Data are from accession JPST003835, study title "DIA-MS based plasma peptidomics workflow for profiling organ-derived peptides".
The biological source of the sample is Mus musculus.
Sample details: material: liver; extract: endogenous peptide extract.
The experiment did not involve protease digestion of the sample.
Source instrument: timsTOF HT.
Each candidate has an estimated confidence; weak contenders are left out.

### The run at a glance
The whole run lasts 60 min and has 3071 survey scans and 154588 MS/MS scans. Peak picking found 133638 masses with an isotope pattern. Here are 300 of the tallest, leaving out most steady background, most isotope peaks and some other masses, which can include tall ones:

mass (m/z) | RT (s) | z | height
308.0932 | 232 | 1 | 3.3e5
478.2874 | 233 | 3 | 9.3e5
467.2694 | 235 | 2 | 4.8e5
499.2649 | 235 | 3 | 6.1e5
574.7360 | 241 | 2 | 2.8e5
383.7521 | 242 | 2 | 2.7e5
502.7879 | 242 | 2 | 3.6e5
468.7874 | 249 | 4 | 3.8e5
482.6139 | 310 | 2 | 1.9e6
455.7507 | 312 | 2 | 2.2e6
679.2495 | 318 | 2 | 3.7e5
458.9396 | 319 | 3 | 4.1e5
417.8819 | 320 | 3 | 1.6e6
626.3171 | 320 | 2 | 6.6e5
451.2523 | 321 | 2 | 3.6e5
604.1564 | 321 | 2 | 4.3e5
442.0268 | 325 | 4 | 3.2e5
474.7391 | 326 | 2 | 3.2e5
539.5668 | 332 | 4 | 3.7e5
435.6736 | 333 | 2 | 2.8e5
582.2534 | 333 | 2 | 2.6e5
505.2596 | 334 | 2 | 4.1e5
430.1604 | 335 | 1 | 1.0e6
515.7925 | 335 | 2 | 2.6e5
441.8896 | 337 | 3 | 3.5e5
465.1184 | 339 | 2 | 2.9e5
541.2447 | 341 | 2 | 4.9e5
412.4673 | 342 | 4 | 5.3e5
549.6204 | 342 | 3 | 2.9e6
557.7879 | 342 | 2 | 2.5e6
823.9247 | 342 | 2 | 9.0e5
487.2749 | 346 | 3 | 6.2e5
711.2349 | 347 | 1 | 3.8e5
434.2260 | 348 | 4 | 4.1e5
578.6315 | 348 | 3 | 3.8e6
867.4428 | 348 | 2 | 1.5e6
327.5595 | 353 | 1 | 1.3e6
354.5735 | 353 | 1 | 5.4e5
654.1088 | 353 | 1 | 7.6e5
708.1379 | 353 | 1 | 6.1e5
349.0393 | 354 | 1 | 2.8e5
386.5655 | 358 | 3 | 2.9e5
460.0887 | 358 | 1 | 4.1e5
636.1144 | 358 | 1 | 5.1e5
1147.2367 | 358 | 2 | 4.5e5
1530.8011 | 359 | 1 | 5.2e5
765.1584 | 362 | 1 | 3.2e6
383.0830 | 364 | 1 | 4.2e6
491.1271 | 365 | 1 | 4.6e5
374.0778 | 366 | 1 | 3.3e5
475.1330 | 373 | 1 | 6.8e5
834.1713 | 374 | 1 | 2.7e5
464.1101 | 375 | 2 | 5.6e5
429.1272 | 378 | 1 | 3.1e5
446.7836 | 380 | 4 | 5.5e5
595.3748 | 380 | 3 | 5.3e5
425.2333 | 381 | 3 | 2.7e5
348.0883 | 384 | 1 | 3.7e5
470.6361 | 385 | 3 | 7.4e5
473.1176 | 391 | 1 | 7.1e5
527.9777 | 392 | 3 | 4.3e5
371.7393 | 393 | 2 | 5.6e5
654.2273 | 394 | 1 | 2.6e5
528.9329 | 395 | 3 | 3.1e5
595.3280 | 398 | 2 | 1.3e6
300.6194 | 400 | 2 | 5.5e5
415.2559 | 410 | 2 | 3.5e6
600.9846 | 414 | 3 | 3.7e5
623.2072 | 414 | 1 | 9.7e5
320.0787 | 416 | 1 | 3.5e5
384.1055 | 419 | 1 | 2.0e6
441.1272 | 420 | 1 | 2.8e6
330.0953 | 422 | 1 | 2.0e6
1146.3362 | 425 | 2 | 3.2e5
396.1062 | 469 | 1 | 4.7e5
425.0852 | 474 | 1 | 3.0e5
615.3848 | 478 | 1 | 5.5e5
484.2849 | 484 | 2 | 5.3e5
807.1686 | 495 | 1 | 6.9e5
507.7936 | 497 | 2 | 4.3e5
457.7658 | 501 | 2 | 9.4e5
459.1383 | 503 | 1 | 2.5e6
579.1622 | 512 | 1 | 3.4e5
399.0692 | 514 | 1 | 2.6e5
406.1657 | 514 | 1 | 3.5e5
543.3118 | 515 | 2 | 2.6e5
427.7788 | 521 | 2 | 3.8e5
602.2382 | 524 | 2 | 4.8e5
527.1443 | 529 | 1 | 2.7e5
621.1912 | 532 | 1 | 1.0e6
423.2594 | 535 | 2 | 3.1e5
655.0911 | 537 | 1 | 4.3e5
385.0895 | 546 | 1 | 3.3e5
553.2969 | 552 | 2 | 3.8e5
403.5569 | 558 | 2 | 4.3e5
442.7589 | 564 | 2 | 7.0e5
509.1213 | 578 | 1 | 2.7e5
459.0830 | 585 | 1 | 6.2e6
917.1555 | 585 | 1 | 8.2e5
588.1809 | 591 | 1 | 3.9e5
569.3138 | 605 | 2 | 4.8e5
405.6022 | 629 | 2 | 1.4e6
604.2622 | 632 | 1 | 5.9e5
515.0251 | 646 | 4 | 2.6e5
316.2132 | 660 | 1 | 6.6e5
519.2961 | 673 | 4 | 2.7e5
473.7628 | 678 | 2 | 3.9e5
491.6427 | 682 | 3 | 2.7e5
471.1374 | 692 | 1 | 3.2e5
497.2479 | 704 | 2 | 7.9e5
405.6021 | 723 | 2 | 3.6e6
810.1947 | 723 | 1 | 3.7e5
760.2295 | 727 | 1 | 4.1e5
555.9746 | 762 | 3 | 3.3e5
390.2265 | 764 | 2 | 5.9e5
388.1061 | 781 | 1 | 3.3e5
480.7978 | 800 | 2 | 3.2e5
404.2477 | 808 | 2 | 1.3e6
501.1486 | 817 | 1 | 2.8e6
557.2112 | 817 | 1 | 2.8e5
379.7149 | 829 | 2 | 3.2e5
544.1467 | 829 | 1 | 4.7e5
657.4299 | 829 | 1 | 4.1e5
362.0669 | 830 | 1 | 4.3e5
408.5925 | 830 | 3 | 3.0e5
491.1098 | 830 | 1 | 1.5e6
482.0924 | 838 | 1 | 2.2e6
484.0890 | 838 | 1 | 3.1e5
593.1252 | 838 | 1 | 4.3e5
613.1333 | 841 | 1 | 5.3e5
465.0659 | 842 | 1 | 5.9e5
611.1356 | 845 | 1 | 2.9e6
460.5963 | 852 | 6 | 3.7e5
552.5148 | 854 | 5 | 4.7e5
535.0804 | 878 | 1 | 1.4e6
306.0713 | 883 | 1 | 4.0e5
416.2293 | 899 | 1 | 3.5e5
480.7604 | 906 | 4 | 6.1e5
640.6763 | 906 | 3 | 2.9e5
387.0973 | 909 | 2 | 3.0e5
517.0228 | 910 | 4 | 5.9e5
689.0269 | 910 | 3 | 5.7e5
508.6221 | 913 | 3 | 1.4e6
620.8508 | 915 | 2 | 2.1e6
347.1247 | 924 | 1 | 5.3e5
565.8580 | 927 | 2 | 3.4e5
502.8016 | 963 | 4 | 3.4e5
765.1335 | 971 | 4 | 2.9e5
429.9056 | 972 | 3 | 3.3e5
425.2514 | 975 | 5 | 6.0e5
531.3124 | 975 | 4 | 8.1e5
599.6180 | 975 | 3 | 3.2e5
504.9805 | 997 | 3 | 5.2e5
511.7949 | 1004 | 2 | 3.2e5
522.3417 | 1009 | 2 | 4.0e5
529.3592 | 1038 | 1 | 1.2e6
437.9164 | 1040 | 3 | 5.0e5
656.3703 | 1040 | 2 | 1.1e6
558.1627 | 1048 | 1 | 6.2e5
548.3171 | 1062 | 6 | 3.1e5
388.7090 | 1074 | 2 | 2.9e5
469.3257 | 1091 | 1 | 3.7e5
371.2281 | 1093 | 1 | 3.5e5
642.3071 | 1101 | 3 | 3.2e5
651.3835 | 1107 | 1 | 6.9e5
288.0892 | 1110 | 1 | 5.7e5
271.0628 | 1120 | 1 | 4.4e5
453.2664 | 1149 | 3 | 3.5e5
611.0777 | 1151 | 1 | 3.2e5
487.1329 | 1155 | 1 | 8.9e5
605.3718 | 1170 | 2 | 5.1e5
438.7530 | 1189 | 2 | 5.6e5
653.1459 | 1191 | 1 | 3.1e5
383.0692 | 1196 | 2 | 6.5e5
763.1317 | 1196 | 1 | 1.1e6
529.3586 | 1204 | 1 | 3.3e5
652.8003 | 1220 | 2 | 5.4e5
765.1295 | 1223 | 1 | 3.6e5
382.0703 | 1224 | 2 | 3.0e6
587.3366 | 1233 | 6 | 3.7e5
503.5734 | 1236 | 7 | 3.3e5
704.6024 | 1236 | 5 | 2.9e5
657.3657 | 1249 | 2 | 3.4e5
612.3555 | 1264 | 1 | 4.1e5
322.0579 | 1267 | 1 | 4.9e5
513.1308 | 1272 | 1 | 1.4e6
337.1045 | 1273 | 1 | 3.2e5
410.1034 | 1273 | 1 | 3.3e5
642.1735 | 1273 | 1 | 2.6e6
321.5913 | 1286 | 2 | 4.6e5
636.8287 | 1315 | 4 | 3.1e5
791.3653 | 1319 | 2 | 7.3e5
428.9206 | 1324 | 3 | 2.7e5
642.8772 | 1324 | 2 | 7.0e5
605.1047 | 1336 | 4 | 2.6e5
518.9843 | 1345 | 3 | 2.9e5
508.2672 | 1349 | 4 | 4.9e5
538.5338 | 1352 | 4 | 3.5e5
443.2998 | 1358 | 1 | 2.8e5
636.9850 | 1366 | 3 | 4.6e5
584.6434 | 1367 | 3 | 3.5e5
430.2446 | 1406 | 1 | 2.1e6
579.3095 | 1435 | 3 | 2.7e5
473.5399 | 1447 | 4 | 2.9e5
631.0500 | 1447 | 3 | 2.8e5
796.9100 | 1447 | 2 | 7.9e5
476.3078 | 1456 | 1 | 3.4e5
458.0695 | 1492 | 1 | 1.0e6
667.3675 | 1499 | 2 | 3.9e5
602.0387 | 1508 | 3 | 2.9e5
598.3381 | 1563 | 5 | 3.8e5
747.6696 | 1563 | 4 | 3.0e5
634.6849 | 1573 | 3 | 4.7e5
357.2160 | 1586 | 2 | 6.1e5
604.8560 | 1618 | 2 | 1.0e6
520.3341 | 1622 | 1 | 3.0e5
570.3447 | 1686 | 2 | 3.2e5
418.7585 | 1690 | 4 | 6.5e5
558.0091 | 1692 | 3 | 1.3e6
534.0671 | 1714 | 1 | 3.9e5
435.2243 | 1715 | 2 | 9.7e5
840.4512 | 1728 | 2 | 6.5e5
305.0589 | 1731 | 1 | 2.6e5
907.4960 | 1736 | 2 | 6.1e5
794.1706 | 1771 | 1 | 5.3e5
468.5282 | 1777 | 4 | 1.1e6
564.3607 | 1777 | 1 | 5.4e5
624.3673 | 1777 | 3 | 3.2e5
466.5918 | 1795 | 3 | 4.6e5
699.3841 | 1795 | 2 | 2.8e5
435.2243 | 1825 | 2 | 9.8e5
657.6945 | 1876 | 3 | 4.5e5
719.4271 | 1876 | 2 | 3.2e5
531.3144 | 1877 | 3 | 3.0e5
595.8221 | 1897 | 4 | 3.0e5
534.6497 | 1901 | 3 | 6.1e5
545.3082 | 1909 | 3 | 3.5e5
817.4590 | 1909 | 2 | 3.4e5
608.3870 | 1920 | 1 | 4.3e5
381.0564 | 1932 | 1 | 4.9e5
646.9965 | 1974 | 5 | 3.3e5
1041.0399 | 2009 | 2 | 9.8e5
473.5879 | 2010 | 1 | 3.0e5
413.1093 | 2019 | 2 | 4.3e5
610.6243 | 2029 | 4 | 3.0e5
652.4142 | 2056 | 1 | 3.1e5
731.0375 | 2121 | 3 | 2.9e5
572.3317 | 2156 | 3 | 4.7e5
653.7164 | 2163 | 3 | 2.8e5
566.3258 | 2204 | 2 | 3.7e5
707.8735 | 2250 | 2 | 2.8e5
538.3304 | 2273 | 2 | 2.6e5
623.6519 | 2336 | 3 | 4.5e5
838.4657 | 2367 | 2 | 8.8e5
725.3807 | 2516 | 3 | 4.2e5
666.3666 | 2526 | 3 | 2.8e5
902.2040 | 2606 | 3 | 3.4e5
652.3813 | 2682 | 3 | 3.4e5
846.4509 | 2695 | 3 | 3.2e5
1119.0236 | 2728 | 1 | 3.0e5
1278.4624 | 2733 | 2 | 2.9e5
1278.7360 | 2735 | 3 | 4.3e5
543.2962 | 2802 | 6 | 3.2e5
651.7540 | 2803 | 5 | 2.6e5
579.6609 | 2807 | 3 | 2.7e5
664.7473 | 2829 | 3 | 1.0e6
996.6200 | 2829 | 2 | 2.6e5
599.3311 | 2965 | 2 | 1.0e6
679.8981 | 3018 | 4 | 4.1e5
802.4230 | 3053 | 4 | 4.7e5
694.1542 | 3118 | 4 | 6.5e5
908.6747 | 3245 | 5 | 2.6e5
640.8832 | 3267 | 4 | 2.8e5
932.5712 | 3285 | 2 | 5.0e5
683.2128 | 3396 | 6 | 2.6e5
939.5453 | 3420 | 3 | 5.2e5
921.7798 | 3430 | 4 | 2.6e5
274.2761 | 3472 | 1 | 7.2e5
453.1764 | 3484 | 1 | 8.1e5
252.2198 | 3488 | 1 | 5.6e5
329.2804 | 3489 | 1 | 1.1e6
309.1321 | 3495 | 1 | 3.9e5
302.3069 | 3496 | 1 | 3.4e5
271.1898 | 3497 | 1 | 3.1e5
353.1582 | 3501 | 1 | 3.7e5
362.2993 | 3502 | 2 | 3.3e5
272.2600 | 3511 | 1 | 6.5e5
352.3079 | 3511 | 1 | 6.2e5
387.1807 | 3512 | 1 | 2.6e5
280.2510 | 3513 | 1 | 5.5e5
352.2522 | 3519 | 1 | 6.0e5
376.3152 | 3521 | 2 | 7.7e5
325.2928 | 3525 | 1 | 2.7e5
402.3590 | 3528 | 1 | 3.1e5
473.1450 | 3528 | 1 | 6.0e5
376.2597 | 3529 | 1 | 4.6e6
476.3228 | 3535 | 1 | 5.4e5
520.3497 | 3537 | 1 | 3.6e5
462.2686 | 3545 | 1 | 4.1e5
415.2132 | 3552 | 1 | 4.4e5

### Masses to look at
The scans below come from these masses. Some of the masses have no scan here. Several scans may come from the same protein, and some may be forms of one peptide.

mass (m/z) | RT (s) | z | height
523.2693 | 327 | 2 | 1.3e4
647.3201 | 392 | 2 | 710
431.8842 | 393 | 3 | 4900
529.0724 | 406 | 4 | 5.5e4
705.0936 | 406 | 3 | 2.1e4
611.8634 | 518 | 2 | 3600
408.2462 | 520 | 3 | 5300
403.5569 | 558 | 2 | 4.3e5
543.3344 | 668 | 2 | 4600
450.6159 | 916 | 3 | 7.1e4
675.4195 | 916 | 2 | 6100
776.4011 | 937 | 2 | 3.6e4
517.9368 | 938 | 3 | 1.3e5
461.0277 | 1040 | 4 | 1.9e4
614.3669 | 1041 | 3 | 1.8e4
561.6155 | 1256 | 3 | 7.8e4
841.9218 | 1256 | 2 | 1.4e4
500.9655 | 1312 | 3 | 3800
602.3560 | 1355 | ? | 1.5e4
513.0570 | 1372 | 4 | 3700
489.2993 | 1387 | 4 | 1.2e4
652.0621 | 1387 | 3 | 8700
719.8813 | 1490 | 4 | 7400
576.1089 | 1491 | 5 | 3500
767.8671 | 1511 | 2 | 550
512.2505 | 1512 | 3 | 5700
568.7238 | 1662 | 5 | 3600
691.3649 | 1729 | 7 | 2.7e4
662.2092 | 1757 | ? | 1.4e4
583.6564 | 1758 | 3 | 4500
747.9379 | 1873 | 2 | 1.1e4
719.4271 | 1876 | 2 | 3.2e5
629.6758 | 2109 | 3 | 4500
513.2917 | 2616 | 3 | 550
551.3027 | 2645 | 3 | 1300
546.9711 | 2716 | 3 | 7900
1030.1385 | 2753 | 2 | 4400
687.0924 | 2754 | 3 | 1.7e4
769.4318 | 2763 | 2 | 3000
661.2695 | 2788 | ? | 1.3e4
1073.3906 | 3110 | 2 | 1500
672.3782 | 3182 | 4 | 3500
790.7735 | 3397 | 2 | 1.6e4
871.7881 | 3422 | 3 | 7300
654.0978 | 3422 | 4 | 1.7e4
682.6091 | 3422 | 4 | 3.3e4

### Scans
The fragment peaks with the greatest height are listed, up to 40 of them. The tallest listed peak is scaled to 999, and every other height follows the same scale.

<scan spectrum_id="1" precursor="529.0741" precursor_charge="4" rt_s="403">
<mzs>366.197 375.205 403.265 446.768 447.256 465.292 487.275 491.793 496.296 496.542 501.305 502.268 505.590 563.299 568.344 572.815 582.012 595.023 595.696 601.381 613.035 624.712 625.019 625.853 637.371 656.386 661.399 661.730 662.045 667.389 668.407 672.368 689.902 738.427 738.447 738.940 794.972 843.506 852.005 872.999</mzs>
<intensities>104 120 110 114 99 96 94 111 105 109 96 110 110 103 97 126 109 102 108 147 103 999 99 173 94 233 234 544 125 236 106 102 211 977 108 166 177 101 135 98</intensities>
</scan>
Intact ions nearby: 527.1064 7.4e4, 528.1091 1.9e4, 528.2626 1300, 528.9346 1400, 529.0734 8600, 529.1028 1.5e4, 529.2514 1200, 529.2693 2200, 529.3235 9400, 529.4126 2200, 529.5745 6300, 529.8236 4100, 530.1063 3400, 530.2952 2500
What each peak is: 403.265 (y4) | 625.853 (y11++) | 689.902 (y12++) | 738.427 (y13++) | 794.972 (y14++) | 624.712 (y17+++) | 667.389 (y18+++) | 637.371 (b17+++) | 656.386 (b18+++) | 502.268 (y9-H2O++) | 465.292 (internal HKAK)
Best match: IQAVLLPKKTESHHKAKGK
Match confidence: 99%

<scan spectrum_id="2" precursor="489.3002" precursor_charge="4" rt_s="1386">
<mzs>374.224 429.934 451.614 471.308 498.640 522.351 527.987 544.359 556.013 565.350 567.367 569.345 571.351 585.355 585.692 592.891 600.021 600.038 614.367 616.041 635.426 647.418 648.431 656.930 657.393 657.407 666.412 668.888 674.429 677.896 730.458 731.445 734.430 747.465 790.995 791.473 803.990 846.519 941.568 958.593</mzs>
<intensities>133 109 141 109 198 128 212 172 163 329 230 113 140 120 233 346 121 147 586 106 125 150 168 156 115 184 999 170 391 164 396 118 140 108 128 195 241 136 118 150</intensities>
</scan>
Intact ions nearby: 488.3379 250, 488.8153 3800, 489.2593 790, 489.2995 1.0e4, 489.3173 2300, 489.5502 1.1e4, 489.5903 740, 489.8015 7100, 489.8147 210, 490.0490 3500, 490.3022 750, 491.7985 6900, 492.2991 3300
What each peak is: 374.224 (y3) | 567.367 (y9++) | 666.412 (y11++) | 730.458 (y12++) | 803.990 (y13++) | 585.355 (y14+++) | 614.367 (y15+++) | 734.430 (b12++) | 565.350 (b14+++) | 657.407 (y11-H2O++) | 585.692 (y14+++ 13C)
Best match: LSFFKPTPKRHKILLE
Match confidence: 99%

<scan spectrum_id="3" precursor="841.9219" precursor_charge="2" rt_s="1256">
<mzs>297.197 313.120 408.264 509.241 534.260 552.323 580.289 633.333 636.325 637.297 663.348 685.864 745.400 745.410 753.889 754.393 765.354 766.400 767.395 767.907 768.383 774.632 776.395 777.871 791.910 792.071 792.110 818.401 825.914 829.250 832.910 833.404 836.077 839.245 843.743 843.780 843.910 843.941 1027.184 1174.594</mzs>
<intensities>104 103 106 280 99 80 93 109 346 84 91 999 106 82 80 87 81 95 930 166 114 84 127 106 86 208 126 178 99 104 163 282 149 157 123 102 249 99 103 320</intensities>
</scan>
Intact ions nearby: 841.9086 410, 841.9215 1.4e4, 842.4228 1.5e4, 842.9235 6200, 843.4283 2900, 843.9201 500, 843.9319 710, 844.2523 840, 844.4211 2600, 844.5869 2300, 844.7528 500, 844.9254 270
What each peak is: 313.120 (y2) | 509.241 (y4) | 580.289 (y5) | 637.297 (y6) | 765.354 (y8) | 777.871 (y15++) | 534.260 (b5) | 1174.594 (b12) | 636.325 (b13++) | 685.864 (b14++) | 767.395 (b15++) | 832.910 (precursor-H2O++) | 833.404 (precursor-NH3++)
Best match: KGNYAERVGAGAPVYM
Match confidence: 99%

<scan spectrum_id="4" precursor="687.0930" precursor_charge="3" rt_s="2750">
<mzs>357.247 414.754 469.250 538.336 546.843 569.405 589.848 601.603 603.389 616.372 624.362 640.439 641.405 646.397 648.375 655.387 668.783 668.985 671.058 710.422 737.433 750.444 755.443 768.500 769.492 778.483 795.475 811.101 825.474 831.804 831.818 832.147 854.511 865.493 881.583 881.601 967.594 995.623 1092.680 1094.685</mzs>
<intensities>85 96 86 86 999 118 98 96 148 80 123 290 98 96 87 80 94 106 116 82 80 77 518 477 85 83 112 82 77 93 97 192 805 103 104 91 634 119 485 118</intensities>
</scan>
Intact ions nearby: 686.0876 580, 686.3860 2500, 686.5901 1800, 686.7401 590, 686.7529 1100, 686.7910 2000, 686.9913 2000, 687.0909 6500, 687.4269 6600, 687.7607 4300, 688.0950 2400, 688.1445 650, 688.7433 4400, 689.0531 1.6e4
What each peak is: 357.247 (y3) | 569.405 (y5) | 640.439 (y6) | 768.500 (y7) | 881.583 (y8) | 995.623 (y9) | 1092.680 (y10) | 546.843 (y10++) | 603.389 (y11++) | 641.405 (b6) | 755.443 (b8) | 854.511 (b9) | 967.594 (b10) | 589.848 (b12++) | 646.397 (b13++) | 710.422 (b14++) | 795.475 (b16++) | 538.336 (y10-NH3++) | 737.433 (b8-H2O)
Best match: KVTIAQGGVLPNIQAVLLPK
Match confidence: 99%

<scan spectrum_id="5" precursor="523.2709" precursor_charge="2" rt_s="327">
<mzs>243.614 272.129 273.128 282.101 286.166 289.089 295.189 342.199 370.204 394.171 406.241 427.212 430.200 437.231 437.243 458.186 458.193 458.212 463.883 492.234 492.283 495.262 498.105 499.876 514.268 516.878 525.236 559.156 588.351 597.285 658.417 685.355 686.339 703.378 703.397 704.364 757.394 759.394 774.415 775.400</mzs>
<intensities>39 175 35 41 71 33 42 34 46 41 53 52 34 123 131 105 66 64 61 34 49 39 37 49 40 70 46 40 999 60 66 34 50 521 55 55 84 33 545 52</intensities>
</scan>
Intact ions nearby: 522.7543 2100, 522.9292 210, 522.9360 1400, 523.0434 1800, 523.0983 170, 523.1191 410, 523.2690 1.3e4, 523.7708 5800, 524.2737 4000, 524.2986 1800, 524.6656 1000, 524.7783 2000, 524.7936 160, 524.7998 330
What each peak is: 588.351 (y5) | 703.378 (y6) | 774.415 (y7) | 437.243 (y8++) | 272.129 (b3) | 458.186 (b5) | 286.166 (y5-NH3++) | 685.355 (y6-H2O) | 686.339 (y6-NH3) | 757.394 (y7-NH3) | 514.268 (precursor-H2O++)
Best match: GDVADPSRTK
Match confidence: 90%

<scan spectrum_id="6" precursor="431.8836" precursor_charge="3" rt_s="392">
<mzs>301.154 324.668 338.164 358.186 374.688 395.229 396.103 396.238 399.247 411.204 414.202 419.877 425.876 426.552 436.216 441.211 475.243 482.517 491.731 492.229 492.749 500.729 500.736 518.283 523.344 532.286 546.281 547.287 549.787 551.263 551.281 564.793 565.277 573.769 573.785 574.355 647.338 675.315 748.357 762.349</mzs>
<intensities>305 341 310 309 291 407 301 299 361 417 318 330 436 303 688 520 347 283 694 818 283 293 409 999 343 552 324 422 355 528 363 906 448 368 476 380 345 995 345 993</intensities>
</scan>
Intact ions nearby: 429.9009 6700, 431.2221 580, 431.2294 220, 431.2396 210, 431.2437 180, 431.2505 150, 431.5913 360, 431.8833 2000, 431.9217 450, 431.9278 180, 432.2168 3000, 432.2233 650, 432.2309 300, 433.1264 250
What each peak is: 395.229 (y3) | 532.286 (y4) | 748.357 (y6) | 374.688 (y6++) | 573.785 (y11++) | 475.243 (b5) | 546.281 (b6) | 675.315 (b7) | 338.164 (b7++) | 762.349 (b8) | 500.736 (b10++) | 301.154 (y5-H2O++) | 565.277 (y11-NH3++) | 441.211 (b9-H2O++) | 491.731 (b10-H2O++) | 492.229 (b10-NH3++) | 518.283 (a6) | 425.876 (precursor-H2O+++)
Best match: FGRGGAESHTFK
Match confidence: 99%

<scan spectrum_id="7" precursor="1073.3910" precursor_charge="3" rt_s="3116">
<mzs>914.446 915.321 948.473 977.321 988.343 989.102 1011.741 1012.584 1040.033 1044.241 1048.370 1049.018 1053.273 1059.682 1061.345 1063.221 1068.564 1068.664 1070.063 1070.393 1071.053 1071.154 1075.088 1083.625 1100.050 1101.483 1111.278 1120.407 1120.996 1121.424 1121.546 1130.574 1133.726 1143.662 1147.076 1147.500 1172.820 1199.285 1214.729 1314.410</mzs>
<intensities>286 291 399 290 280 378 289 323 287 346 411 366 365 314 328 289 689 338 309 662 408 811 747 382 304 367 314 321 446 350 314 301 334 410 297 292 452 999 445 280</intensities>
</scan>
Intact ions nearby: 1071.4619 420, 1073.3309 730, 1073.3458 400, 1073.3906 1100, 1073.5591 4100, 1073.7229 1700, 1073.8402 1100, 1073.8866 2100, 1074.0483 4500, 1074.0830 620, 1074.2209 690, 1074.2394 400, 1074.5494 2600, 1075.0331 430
What each peak is: no assignments
Best match: no confident match

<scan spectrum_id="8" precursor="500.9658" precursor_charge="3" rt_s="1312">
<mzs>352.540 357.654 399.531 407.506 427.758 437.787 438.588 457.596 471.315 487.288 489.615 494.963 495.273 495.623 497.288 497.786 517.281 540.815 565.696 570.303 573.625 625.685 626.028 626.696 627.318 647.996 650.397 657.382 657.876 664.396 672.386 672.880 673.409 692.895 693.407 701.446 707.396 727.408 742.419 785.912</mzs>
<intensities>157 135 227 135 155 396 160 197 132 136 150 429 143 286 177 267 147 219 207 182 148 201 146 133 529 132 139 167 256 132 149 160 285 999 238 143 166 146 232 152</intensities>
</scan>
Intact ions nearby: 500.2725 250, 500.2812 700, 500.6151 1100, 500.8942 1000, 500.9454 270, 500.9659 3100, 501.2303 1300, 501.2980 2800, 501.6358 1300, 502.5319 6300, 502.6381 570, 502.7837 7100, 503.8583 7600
What each peak is: 437.787 (y7++) | 627.318 (b6) | 540.815 (b10++) | 673.409 (y5-NH3) | 657.382 (y11-NH3++) | 692.895 (y12-NH3++) | 494.963 (precursor-H2O+++)
Best match: VANRGEIAIRVFR
Match confidence: 30%

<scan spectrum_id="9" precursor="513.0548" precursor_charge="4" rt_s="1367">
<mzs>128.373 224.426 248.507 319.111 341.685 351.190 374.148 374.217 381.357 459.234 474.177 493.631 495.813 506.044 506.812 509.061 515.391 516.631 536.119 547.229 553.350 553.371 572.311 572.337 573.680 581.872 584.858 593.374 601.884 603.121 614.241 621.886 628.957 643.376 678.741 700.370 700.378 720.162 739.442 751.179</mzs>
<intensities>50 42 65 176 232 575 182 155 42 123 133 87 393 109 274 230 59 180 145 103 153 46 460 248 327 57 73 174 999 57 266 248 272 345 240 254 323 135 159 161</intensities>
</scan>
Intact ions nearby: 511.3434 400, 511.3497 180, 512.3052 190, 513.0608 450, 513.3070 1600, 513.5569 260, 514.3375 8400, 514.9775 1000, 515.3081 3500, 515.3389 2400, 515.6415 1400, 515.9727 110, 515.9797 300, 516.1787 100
What each peak is: 553.350 (y9++) | 601.884 (y10++) | 739.442 (y12++) | 573.680 (y15+++) | 459.234 (b5) | 572.311 (b6) | 700.370 (b7) | 593.374 (y10-NH3++) | 341.685 (b7-H2O++)
Best match: SSRAGLQFPVGRVHRLLR
Match confidence: 90%

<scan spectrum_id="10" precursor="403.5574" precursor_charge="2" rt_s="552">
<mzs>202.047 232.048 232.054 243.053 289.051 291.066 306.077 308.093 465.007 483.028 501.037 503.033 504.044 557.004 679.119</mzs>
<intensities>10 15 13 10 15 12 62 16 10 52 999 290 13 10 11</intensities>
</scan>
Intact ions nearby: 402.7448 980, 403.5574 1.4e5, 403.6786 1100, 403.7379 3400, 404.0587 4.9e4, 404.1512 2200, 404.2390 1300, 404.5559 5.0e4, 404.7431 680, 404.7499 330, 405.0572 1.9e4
What each peak is: no assignments
Best match: none found

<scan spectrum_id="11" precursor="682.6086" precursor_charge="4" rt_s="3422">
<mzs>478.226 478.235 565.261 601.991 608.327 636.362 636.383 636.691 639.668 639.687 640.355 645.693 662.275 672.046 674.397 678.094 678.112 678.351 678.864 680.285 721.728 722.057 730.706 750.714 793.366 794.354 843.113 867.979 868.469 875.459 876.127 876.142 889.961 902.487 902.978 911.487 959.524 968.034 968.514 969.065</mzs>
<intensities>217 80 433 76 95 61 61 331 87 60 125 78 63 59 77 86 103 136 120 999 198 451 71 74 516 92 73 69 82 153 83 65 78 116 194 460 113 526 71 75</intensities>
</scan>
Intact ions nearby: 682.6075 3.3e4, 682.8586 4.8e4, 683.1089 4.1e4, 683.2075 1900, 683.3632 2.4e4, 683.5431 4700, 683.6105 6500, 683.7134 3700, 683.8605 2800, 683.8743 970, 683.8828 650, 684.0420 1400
What each peak is: 478.226 (y4) | 565.261 (y5) | 680.285 (y6) | 793.366 (y7) | 867.979 (b14++) | 911.487 (b15++) | 968.034 (b16++) | 645.693 (b16+++) | 721.728 (b18+++) | 662.275 (y6-H2O) | 902.487 (b15-H2O++) | 902.978 (b15-NH3++) | 959.524 (b16-NH3++) | 678.112 (precursor-H2O++++) | 678.351 (precursor-NH3++++) | 722.057 (b18+++ 13C)
Best match: NSFHDVYKFIRLLTSILDSSERS
Match confidence: 90%

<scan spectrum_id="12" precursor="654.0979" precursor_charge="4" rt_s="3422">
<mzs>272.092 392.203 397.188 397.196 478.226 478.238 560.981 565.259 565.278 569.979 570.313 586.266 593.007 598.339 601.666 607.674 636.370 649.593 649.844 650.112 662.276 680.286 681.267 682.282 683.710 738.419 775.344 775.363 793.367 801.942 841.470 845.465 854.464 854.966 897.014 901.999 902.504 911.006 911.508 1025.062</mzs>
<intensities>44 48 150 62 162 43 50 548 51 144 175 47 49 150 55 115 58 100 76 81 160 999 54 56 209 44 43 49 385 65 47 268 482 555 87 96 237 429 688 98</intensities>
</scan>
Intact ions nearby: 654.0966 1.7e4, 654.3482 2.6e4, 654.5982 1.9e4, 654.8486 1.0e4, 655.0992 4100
Against scan 11, the neutral mass is about 114.04 Da lighter. Shared peaks include that scan's y4, y5, y6 and y7. Shifted by that mass, divided by the ion's charge: that scan's b15++ to 854.464 (b14++ here), b16++ to 911.006 (b15++ here), b16+++ to 607.674 (b15+++ here), b18+++ to 683.710 (b17+++ here).
What each peak is: 478.226 (y4) | 565.259 (y5) | 680.286 (y6) | 793.367 (y7) | 397.188 (y7++) | 586.266 (b5) | 854.464 (b14++) | 569.979 (b14+++) | 911.006 (b15++) | 607.674 (b15+++) | 1025.062 (b17++) | 683.710 (b17+++) | 662.276 (y6-H2O) | 775.363 (y7-H2O) | 801.942 (b13-H2O++) | 845.465 (b14-H2O++) | 901.999 (b15-H2O++) | 649.593 (precursor-H2O++++) | 649.844 (precursor-NH3++++) | 570.313 (b14+++ 13C) | 854.966 (b14++ 13C) | 911.508 (b15++ 13C)
Best match: SFHDVYKFIRLLTSILDSSERS
Match confidence: 90%

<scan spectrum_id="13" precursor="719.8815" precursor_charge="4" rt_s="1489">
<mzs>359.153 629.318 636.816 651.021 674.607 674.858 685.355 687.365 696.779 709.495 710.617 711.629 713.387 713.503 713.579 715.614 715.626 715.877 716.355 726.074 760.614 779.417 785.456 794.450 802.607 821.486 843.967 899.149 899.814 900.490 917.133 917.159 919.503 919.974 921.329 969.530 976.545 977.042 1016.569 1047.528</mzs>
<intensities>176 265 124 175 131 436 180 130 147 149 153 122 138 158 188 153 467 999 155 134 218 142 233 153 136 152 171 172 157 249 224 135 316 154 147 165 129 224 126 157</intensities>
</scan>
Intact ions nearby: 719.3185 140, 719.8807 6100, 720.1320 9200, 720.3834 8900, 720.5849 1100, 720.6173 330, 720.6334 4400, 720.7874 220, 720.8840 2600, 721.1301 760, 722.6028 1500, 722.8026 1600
What each peak is: 785.456 (y6) | 900.490 (y7) | 919.503 (y16++) | 651.021 (y17+++) | 359.153 (b3) | 899.149 (b23+++) | 715.877 (b12-H2O++) | 716.355 (b12-NH3++) | 715.626 (precursor-NH3++++)
Best match: KDDYYQILGVPRNASQKDIKKAYY
Match confidence: 90%

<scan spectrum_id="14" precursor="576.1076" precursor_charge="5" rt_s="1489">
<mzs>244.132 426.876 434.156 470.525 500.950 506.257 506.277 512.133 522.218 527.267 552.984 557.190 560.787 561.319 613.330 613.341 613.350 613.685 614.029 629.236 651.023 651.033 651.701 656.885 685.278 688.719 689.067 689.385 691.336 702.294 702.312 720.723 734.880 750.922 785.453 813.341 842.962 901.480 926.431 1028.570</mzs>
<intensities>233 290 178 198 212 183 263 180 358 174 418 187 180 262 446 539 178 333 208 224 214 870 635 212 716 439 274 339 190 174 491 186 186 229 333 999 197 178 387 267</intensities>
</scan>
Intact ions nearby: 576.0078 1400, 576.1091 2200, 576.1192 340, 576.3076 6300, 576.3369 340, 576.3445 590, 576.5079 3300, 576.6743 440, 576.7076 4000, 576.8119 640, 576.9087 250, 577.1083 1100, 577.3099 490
What each peak is: 785.453 (y6) | 1028.570 (y8) | 613.330 (y16+++) | 651.033 (y17+++) | 688.719 (y18+++) | 244.132 (b2) | 522.218 (b4) | 685.278 (b5) | 813.341 (b6) | 926.431 (b7) | 506.277 (y8-NH3++)
Best match: KDDYYQILGVPRNASQKDIKKAYY
Match confidence: 90%

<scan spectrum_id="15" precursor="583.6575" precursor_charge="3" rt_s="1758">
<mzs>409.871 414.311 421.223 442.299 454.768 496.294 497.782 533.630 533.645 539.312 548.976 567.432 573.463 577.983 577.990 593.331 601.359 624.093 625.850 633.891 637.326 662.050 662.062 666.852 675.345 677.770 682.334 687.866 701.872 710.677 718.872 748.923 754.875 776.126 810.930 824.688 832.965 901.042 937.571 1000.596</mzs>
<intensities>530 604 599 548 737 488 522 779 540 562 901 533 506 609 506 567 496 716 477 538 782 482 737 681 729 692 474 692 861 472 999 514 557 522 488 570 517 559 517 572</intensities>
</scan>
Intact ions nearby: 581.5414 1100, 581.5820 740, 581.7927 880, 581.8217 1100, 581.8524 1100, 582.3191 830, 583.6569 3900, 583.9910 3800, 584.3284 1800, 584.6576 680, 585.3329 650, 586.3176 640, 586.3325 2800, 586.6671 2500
What each peak is: 718.872 (y12++) | 810.930 (y14++) | 497.782 (b9++) | 748.923 (b13++) | 577.983 (precursor-NH3+++)
Best match: KIAPYVAHNFNKLFS
Match confidence: 90%

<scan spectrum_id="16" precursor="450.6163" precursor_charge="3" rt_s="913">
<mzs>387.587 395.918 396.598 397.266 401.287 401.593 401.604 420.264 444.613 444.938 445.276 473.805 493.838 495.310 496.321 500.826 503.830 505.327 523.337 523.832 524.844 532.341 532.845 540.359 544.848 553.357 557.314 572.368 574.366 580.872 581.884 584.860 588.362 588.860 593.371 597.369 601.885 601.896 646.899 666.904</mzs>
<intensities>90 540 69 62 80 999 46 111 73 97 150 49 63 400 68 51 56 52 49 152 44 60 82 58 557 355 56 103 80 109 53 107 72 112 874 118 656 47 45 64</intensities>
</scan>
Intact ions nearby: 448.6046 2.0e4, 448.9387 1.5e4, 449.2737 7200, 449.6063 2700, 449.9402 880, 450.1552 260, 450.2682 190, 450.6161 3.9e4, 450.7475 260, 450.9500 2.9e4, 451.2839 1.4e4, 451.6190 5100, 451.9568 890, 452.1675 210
What each peak is: 401.287 (y3) | 397.266 (y6++) | 503.830 (y8++) | 553.357 (y9++) | 601.885 (y10++) | 401.593 (y10+++) | 557.314 (b5) | 588.362 (b10++) | 540.359 (y4-NH3) | 495.310 (y8-NH3++) | 544.848 (y9-NH3++) | 593.371 (y10-NH3++) | 444.613 (precursor-H2O+++) | 444.938 (precursor-NH3+++) | 445.276 (precursor-NH3+++ 13C)
Best match: FPVGRVHRLLR
Match confidence: 99%

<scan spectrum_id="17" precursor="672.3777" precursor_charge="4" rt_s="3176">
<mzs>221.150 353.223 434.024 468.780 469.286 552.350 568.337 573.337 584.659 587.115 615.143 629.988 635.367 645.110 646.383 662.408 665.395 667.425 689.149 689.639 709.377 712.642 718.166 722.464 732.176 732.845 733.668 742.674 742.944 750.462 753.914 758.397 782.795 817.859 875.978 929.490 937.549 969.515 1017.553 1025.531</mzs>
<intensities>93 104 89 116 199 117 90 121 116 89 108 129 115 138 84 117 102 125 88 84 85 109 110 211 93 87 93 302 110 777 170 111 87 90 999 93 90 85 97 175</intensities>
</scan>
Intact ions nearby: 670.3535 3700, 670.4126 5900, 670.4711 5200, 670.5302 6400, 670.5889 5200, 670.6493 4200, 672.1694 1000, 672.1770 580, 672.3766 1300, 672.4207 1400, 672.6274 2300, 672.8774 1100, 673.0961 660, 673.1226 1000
What each peak is: 753.914 (y12++) | 875.978 (y14++) | 469.286 (b4) | 750.462 (b7) | 468.780 (b8++) | 722.464 (a7)
Best match: ARLQPALWPFPRSVQMFPRLLY
Match confidence: 60%

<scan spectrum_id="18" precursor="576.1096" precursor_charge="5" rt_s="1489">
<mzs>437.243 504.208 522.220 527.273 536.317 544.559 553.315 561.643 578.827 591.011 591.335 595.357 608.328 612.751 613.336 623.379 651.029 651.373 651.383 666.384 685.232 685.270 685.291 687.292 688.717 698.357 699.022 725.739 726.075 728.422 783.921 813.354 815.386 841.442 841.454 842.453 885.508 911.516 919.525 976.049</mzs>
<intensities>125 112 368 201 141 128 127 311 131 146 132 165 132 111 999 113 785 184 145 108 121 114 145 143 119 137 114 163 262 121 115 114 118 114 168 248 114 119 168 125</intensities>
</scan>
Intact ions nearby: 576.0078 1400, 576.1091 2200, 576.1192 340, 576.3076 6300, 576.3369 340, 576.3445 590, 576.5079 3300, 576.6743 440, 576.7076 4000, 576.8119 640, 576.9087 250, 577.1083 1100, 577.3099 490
The same precursor as scan 14 and at about the same time. Shared peaks include that scan's b4, b5, b6, y16+++, y17+++ and y18+++.
What each peak is: 578.827 (y9++) | 841.454 (y14++) | 613.336 (y16+++) | 976.049 (y17++) | 651.029 (y17+++) | 688.717 (y18+++) | 522.220 (b4) | 685.291 (b5) | 813.354 (b6) | 783.921 (y13-H2O++) | 504.208 (b4-H2O)
Best match: KDDYYQILGVPRNASQKDIKKAYY
Match confidence: 90%

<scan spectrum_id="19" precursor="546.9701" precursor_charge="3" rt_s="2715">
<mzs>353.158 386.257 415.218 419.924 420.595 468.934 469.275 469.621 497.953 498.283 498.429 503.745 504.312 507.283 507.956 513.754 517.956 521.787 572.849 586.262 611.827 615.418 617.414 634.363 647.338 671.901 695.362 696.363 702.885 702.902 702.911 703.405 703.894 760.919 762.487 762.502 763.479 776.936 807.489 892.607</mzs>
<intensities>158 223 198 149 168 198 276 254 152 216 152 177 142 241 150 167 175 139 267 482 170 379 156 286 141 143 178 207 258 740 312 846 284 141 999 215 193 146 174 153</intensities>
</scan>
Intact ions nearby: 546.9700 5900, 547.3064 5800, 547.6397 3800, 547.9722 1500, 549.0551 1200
What each peak is: 615.418 (y5) | 762.487 (y6) | 702.902 (y11++) | 517.956 (y12+++) | 586.262 (b5) | 647.338 (b10++) | 503.745 (b8-H2O++) | 695.362 (b11-NH3++) | 703.405 (y11++ 13C)
Best match: SFHDVYKFIRLLT
Match confidence: 99%

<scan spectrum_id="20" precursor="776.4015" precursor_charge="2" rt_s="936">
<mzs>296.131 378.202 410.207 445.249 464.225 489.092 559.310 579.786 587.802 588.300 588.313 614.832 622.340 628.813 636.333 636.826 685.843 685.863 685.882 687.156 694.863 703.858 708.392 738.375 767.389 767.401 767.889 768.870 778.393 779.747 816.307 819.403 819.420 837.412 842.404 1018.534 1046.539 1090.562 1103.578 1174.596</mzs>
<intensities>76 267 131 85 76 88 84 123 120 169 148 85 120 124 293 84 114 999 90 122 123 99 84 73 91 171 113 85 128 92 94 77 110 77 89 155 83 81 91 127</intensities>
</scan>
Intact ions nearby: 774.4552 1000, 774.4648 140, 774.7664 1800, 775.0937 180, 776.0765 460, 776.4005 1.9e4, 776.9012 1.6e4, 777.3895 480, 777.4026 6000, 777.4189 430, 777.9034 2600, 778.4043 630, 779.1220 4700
Relative to scan 3, the neutral mass is about 131.04 Da lighter. The peaks in common include that scan's b12, b13++ and b14++. Moved by the same mass: that scan's y4 to 378.202 (y3 here).
What each peak is: 378.202 (y3) | 445.249 (y9++) | 1018.534 (y10) | 819.403 (b7) | 410.207 (b7++) | 1046.539 (b10) | 1174.596 (b12) | 587.802 (b12++) | 636.333 (b13++) | 685.863 (b14++) | 767.389 (precursor-H2O++) | 767.889 (precursor-NH3++) | 588.300 (b12++ 13C)
Best match: KGNYAERVGAGAPVY
Match confidence: 99%

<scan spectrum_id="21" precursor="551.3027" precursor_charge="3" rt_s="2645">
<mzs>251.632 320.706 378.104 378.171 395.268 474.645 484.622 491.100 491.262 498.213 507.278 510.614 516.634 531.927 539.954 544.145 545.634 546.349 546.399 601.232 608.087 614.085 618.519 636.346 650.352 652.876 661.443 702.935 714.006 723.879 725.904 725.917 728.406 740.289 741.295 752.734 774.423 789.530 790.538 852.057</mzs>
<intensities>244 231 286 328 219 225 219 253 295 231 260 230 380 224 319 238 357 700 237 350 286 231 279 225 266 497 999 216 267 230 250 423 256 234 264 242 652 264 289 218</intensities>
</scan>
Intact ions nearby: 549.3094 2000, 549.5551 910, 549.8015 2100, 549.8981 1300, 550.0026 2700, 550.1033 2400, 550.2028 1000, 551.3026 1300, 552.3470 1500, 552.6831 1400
What each peak is: 661.443 (y5) | 789.530 (y6) | 395.268 (y6++) | 725.917 (y11++) | 601.232 (b5)
Best match: NSFHDVYKFIRLL
Match confidence: 90%

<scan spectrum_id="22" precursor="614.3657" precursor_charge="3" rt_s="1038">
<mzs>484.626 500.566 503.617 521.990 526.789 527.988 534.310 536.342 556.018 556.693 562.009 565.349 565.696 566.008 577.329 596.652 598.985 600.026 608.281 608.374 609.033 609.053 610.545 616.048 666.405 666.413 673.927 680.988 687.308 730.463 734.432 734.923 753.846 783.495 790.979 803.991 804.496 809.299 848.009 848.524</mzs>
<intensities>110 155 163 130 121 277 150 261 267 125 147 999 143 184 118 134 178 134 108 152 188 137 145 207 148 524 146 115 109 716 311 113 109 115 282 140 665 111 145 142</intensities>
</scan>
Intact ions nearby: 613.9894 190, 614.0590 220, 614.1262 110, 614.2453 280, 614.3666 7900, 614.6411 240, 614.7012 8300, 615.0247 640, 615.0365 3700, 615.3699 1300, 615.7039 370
Compared with scan 2, the neutral mass is about 113.10 Da lighter. The peaks in common include that scan's y11++, y12++ and y13++.
What each peak is: 666.413 (y11++) | 730.463 (y12++) | 803.991 (y13++) | 734.432 (b12++) | 790.979 (b13++)
Best match: SFFKPTPKRHKILLE
Match confidence: 90%

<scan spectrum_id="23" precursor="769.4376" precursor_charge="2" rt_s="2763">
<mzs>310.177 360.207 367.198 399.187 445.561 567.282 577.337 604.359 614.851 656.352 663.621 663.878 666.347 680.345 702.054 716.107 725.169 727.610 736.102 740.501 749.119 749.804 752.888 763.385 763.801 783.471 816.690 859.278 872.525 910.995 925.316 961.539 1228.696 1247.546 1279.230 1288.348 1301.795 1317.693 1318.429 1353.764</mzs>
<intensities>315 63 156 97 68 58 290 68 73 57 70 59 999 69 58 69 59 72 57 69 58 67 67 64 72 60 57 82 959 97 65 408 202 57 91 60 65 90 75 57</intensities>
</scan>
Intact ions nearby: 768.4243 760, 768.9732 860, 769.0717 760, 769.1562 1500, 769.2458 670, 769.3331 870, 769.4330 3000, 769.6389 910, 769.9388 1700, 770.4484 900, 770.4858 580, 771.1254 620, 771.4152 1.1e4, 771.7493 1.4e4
What each peak is: 310.177 (y3) | 367.198 (y4) | 577.337 (y6) | 872.525 (y9) | 1353.764 (y14) | 399.187 (b4) | 567.282 (b6) | 666.347 (b7) | 961.539 (b10) | 1228.696 (b13)
Best match: SPVDPAVPVVPIGPPP
Match confidence: 99%

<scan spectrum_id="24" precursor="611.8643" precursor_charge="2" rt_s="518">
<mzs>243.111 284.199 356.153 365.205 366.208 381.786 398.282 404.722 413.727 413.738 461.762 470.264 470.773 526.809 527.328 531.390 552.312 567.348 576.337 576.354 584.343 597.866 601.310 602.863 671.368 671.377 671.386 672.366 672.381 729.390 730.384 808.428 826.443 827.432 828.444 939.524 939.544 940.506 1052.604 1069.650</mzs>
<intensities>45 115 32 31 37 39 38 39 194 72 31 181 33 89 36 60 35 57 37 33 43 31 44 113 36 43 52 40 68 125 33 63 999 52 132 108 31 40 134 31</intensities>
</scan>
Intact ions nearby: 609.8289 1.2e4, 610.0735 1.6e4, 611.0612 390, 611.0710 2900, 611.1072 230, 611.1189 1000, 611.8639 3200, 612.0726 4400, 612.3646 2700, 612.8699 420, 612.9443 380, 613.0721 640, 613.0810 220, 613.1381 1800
What each peak is: 243.111 (y2) | 729.390 (y6) | 365.205 (y6++) | 826.443 (y7) | 413.727 (y7++) | 939.524 (y8) | 470.264 (y8++) | 1052.604 (y9) | 526.809 (y9++) | 576.337 (y10++) | 284.199 (b3) | 808.428 (y7-H2O) | 404.722 (y7-H2O++) | 461.762 (y8-NH3++) | 567.348 (y10-H2O++) | 602.863 (precursor-H2O++) | 584.343 (internal PKKTE) | 671.377 (internal PKKTES)
Best match: AVLLPKKTESH
Match confidence: 99%

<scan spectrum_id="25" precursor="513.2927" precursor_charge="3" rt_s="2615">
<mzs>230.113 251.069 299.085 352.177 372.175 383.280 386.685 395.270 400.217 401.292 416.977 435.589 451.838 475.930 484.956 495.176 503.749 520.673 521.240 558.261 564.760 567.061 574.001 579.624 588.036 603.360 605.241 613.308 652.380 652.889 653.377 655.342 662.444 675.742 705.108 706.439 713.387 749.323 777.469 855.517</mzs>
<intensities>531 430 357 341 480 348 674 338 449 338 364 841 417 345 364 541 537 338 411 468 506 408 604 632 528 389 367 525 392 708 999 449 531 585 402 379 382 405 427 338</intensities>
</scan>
What each peak is: 401.292 (y3) | 395.270 (y6++) | 652.380 (y10++) | 749.323 (b6) | 503.749 (b8-H2O++)
Best match: SFHDVYKFIRLL
Match confidence: 90%

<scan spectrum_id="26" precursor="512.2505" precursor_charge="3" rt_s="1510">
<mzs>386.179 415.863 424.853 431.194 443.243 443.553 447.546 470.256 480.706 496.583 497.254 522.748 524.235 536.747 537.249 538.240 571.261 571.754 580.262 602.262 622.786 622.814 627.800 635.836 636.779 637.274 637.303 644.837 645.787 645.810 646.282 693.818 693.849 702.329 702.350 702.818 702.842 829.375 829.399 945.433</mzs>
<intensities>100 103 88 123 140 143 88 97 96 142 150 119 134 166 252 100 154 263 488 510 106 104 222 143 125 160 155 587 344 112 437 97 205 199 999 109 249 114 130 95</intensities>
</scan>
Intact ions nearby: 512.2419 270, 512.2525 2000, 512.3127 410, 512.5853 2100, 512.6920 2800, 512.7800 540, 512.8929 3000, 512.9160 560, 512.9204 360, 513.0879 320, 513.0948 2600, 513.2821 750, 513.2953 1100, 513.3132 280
What each peak is: 470.256 (y8++) | 644.837 (y11++) | 702.350 (y12++) | 538.240 (b9++) | 602.262 (b10++) | 645.787 (b11++) | 702.329 (b12++) | 443.243 (y4-NH3) | 635.836 (y11-H2O++) | 693.849 (y12-NH3++) | 636.779 (b11-H2O++) | 637.274 (b11-NH3++) | 693.818 (b12-NH3++) | 646.282 (b11++ 13C)
Best match: MDTTFRDAHQSLL
Match confidence: 99%

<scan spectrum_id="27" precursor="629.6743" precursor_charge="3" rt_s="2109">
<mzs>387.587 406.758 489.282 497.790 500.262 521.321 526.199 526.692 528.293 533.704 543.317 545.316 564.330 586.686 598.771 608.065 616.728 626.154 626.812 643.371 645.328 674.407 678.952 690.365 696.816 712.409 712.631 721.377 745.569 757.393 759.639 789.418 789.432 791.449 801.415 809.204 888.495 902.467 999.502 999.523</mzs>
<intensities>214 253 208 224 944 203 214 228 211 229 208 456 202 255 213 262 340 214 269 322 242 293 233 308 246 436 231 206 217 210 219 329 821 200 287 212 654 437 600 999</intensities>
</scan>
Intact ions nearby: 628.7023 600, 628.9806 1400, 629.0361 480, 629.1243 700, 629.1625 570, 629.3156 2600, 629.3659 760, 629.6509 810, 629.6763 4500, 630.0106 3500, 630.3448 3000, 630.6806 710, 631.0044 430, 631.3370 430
What each peak is: 801.415 (y6) | 902.467 (y7) | 999.523 (y8) | 500.262 (y8++) | 545.316 (b5) | 789.432 (b7) | 888.495 (b8) | 528.293 (b5-NH3)
Best match: VVSKMPFVPTNYYTLK
Match confidence: 90%

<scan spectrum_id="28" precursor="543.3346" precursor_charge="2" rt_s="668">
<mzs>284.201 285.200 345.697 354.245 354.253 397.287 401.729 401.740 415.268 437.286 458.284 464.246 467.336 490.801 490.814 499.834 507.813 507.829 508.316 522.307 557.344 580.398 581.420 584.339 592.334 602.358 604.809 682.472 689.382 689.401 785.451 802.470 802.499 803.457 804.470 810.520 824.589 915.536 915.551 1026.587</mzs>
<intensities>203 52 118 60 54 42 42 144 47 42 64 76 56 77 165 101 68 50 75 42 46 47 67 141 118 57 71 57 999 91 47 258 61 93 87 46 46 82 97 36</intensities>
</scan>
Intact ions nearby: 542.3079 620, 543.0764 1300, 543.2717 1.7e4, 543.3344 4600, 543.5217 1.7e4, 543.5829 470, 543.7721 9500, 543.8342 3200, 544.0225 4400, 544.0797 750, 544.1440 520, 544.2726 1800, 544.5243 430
Compared with scan 24, this peptide measures about 137.06 Da lighter. The peaks in common include that scan's b3. Shifted by that mass, divided by the ion's charge: scan 24's y6 to 592.334 (y5 here), y7 to 689.382 (y6 here), y8 to 802.470 (y7 here), y8++ to 401.740 (y7++ here), y9 to 915.551 (y8 here).
What each peak is: 464.246 (y4) | 592.334 (y5) | 689.382 (y6) | 802.470 (y7) | 401.740 (y7++) | 915.551 (y8) | 458.284 (y8++) | 507.813 (y9++) | 284.201 (b3) | 397.287 (b4) | 490.814 (b9++) | 785.451 (y7-NH3) | 354.253 (internal PKK) | 467.336 (internal LPKK) | 508.316 (y9++ 13C)
Best match: AVLLPKKTES
Match confidence: 99%

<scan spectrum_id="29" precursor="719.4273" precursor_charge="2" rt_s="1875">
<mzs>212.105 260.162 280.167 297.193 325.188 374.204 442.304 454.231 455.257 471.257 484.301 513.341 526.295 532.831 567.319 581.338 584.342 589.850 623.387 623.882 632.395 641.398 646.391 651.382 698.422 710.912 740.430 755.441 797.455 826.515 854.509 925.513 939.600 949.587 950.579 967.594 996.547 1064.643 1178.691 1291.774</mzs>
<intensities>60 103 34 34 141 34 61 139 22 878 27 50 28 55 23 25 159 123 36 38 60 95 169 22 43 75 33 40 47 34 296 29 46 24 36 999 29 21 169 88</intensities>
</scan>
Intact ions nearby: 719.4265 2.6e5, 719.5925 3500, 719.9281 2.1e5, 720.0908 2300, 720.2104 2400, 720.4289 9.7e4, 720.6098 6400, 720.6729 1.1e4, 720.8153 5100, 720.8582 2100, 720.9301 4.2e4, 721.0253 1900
Relative to scan 4, the neutral mass is about 621.42 Da lighter. Shared peaks include scan 4's b6, b8, b9, b10, b12++ and b13++. Shifted by that mass: that scan's y8 to 260.162 (y2 here), y9 to 374.204 (y3 here), y10 to 471.257 (y4 here).
What each peak is: 260.162 (y2) | 374.204 (y3) | 471.257 (y4) | 584.342 (y5) | 740.430 (y7) | 797.455 (y8) | 925.513 (y9) | 996.547 (y10) | 442.304 (b4) | 513.341 (b5) | 641.398 (b6) | 698.422 (b7) | 755.441 (b8) | 854.509 (b9) | 967.594 (b10) | 484.301 (b10++) | 1064.643 (b11) | 532.831 (b11++) | 1178.691 (b12) | 589.850 (b12++) | 1291.774 (b13) | 646.391 (b13++) | 454.231 (y4-NH3) | 567.319 (y5-NH3) | 623.387 (b6-H2O) | 949.587 (b10-H2O) | 581.338 (b12-NH3++) | 826.515 (a9) | 939.600 (a10) | 710.912 (precursor-NH3++) | 212.105 (internal PN) | 325.188 (internal LPN)
Best match: KVTIAQGGVLPNIQ
Match confidence: 99%

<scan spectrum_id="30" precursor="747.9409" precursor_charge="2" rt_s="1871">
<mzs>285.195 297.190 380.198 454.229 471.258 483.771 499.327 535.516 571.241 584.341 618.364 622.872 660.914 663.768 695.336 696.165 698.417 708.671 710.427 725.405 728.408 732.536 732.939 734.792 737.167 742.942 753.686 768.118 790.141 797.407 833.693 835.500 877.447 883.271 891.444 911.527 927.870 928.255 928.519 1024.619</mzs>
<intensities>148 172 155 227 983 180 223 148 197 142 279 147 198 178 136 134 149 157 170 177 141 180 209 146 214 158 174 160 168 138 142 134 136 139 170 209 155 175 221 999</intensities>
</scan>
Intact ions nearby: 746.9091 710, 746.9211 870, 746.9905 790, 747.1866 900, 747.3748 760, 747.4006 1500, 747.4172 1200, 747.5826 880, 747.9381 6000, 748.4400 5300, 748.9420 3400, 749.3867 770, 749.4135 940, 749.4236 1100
Relative to scan 29, this peptide measures about 57.03 Da heavier. Recurring here: scan 29's y4 and y5. Moved by the same mass, divided by the ion's charge: scan 29's b4 to 499.327 (b5 here), b6 to 698.417 (b7 here), b9 to 911.527 (b10 here), b10 to 1024.619 (b11 here), b12++ to 618.364 (b13++ here).
What each peak is: 471.258 (y4) | 584.341 (y5) | 285.195 (b3) | 499.327 (b5) | 698.417 (b7) | 911.527 (b10) | 1024.619 (b11) | 618.364 (b13++) | 454.229 (y4-NH3) | 710.427 (y14-H2O++)
Best match: GKVTIAQGGVLPNIQ
Match confidence: 90%

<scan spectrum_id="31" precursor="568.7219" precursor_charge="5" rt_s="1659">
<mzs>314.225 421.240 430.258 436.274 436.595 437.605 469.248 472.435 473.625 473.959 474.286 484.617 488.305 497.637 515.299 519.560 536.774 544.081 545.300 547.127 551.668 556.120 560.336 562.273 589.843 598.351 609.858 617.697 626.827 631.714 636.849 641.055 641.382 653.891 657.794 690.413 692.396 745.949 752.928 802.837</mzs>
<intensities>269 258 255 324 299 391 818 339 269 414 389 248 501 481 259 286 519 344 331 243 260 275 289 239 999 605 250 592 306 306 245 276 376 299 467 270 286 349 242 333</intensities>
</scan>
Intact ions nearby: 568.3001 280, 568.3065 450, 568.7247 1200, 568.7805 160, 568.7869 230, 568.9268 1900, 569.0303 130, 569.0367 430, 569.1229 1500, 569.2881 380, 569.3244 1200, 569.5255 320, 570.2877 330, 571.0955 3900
What each peak is: 545.300 (y9++) | 626.827 (y10++) | 469.248 (b8++) | 589.843 (b10++) | 653.891 (b11++) | 473.959 (b12+++) | 745.949 (b13++) | 497.637 (b13+++) | 641.055 (b17+++) | 536.774 (y9-NH3++)
Best match: ATRVRTHDLKKIAPYVAHNFNKLF
Match confidence: 90%

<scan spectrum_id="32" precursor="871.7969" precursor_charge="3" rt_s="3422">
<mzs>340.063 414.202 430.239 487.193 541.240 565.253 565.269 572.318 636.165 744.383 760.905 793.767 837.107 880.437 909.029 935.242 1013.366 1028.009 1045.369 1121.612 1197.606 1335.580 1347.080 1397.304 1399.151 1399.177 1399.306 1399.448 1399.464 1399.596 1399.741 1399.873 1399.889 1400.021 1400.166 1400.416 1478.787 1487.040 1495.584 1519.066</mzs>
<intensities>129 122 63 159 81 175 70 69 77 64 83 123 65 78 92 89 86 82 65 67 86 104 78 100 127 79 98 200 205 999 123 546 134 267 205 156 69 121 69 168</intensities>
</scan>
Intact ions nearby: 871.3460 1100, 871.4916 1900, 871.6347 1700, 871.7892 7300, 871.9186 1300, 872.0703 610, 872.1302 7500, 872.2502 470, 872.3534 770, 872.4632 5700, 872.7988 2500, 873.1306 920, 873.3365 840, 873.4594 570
What each peak is: 565.253 (y5) | 1121.612 (y19++) | 487.193 (b4)
Best match: SFHDVYKFIRLLTSILDSSERS
Match confidence: 60%

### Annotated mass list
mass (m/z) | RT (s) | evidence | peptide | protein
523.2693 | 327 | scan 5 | GDVADPSRTK | Pc
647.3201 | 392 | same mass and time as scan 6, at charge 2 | FGRGGAESHTFK | Crip1
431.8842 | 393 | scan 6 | FGRGGAESHTFK | Crip1
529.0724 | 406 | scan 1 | IQAVLLPKKTESHHKAKGK | Hist2h2aa1 (or a close relative)
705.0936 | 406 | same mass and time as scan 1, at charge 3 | IQAVLLPKKTESHHKAKGK | Hist2h2aa1 (or a close relative)
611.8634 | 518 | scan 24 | AVLLPKKTESH | Hist2h2aa1 (or a close relative)
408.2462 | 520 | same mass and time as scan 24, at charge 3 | AVLLPKKTESH | Hist2h2aa1 (or a close relative)
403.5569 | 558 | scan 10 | unknown | -
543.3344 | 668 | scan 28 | AVLLPKKTES | Hist2h2aa1 (or a close relative)
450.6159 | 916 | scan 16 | FPVGRVHRLLR | Hist2h2aa1 (or a close relative)
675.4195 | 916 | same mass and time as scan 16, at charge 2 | FPVGRVHRLLR | Hist2h2aa1 (or a close relative)
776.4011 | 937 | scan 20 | KGNYAERVGAGAPVY | Hist2h2aa1 (or a close relative)
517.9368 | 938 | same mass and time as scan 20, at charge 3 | KGNYAERVGAGAPVY | Hist2h2aa1 (or a close relative)
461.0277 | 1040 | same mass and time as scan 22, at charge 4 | SFFKPTPKRHKILLE | Kynu
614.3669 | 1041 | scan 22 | SFFKPTPKRHKILLE | Kynu
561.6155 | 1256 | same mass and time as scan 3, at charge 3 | KGNYAERVGAGAPVYM | Hist2h2aa1 (or a close relative)
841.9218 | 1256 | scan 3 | KGNYAERVGAGAPVYM | Hist2h2aa1 (or a close relative)
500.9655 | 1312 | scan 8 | VANRGEIAIRVFR (only a guess) | Pc, if the peptide is right
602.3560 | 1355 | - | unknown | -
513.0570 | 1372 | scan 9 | SSRAGLQFPVGRVHRLLR | Hist2h2aa1 (or a close relative)
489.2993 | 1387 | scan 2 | LSFFKPTPKRHKILLE | Kynu
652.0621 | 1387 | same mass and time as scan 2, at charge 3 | LSFFKPTPKRHKILLE | Kynu
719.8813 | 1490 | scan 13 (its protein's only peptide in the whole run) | KDDYYQILGVPRNASQKDIKKAYY | Dnaja3 (rests on one peptide)
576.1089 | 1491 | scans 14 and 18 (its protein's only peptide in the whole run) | KDDYYQILGVPRNASQKDIKKAYY | Dnaja3 (rests on one peptide)
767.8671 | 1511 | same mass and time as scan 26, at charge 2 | MDTTFRDAHQSLL | Pc
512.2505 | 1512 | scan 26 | MDTTFRDAHQSLL | Pc
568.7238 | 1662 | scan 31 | ATRVRTHDLKKIAPYVAHNFNKLF | Pc
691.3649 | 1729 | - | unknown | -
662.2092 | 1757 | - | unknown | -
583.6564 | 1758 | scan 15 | KIAPYVAHNFNKLFS | Pc
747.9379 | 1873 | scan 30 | GKVTIAQGGVLPNIQ | Hist2h2aa1 (or a close relative)
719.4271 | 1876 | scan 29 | KVTIAQGGVLPNIQ | Hist2h2aa1 (or a close relative)
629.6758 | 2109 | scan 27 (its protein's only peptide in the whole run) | VVSKMPFVPTNYYTLK | Amt (rests on one peptide)
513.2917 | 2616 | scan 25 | SFHDVYKFIRLL | Kynu
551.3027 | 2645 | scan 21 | NSFHDVYKFIRLL | Kynu
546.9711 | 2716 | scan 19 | SFHDVYKFIRLLT | Kynu
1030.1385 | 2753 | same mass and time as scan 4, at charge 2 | KVTIAQGGVLPNIQAVLLPK | Hist2h2aa1 (or a close relative)
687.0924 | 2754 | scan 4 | KVTIAQGGVLPNIQAVLLPK | Hist2h2aa1 (or a close relative)
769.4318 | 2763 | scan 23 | SPVDPAVPVVPIGPPP | Pc
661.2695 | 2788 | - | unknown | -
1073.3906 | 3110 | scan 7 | unknown | -
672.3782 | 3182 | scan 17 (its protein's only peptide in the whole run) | ARLQPALWPFPRSVQMFPRLLY (uncertain) | Hexb, if the peptide is right (rests on one peptide)
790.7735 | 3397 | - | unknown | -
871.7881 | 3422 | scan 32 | SFHDVYKFIRLLTSILDSSERS (uncertain) | Kynu, if the peptide is right
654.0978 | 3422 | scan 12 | SFHDVYKFIRLLTSILDSSERS | Kynu
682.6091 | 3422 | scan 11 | NSFHDVYKFIRLLTSILDSSERS | Kynu

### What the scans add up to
- Scans 1, 3, 4, 9, 16, 20, 24, 28, 29 and 30: 10 peptides of Histone H2A type 2-A (Hist2h2aa1, Q6GSS7). These scans cover residues 19-52 and 99-130 of its 130 residues. Each could also come from a close relative.
- Scans 2, 11, 12, 19, 21, 22 and 25: 7 peptides of Kynureninase (Kynu, Q9CXF0). These scans cover residues 146-161 and 442-464 of its 464 residues. Scan 32 may belong here too.
- Scans 5, 15, 23, 26 and 31: 5 peptides of Pyruvate carboxylase, mitochondrial (Pc, Q05920). These scans cover residues 523-538, 566-603 and 708-717 of its 1178 residues. Scan 8 may belong here too.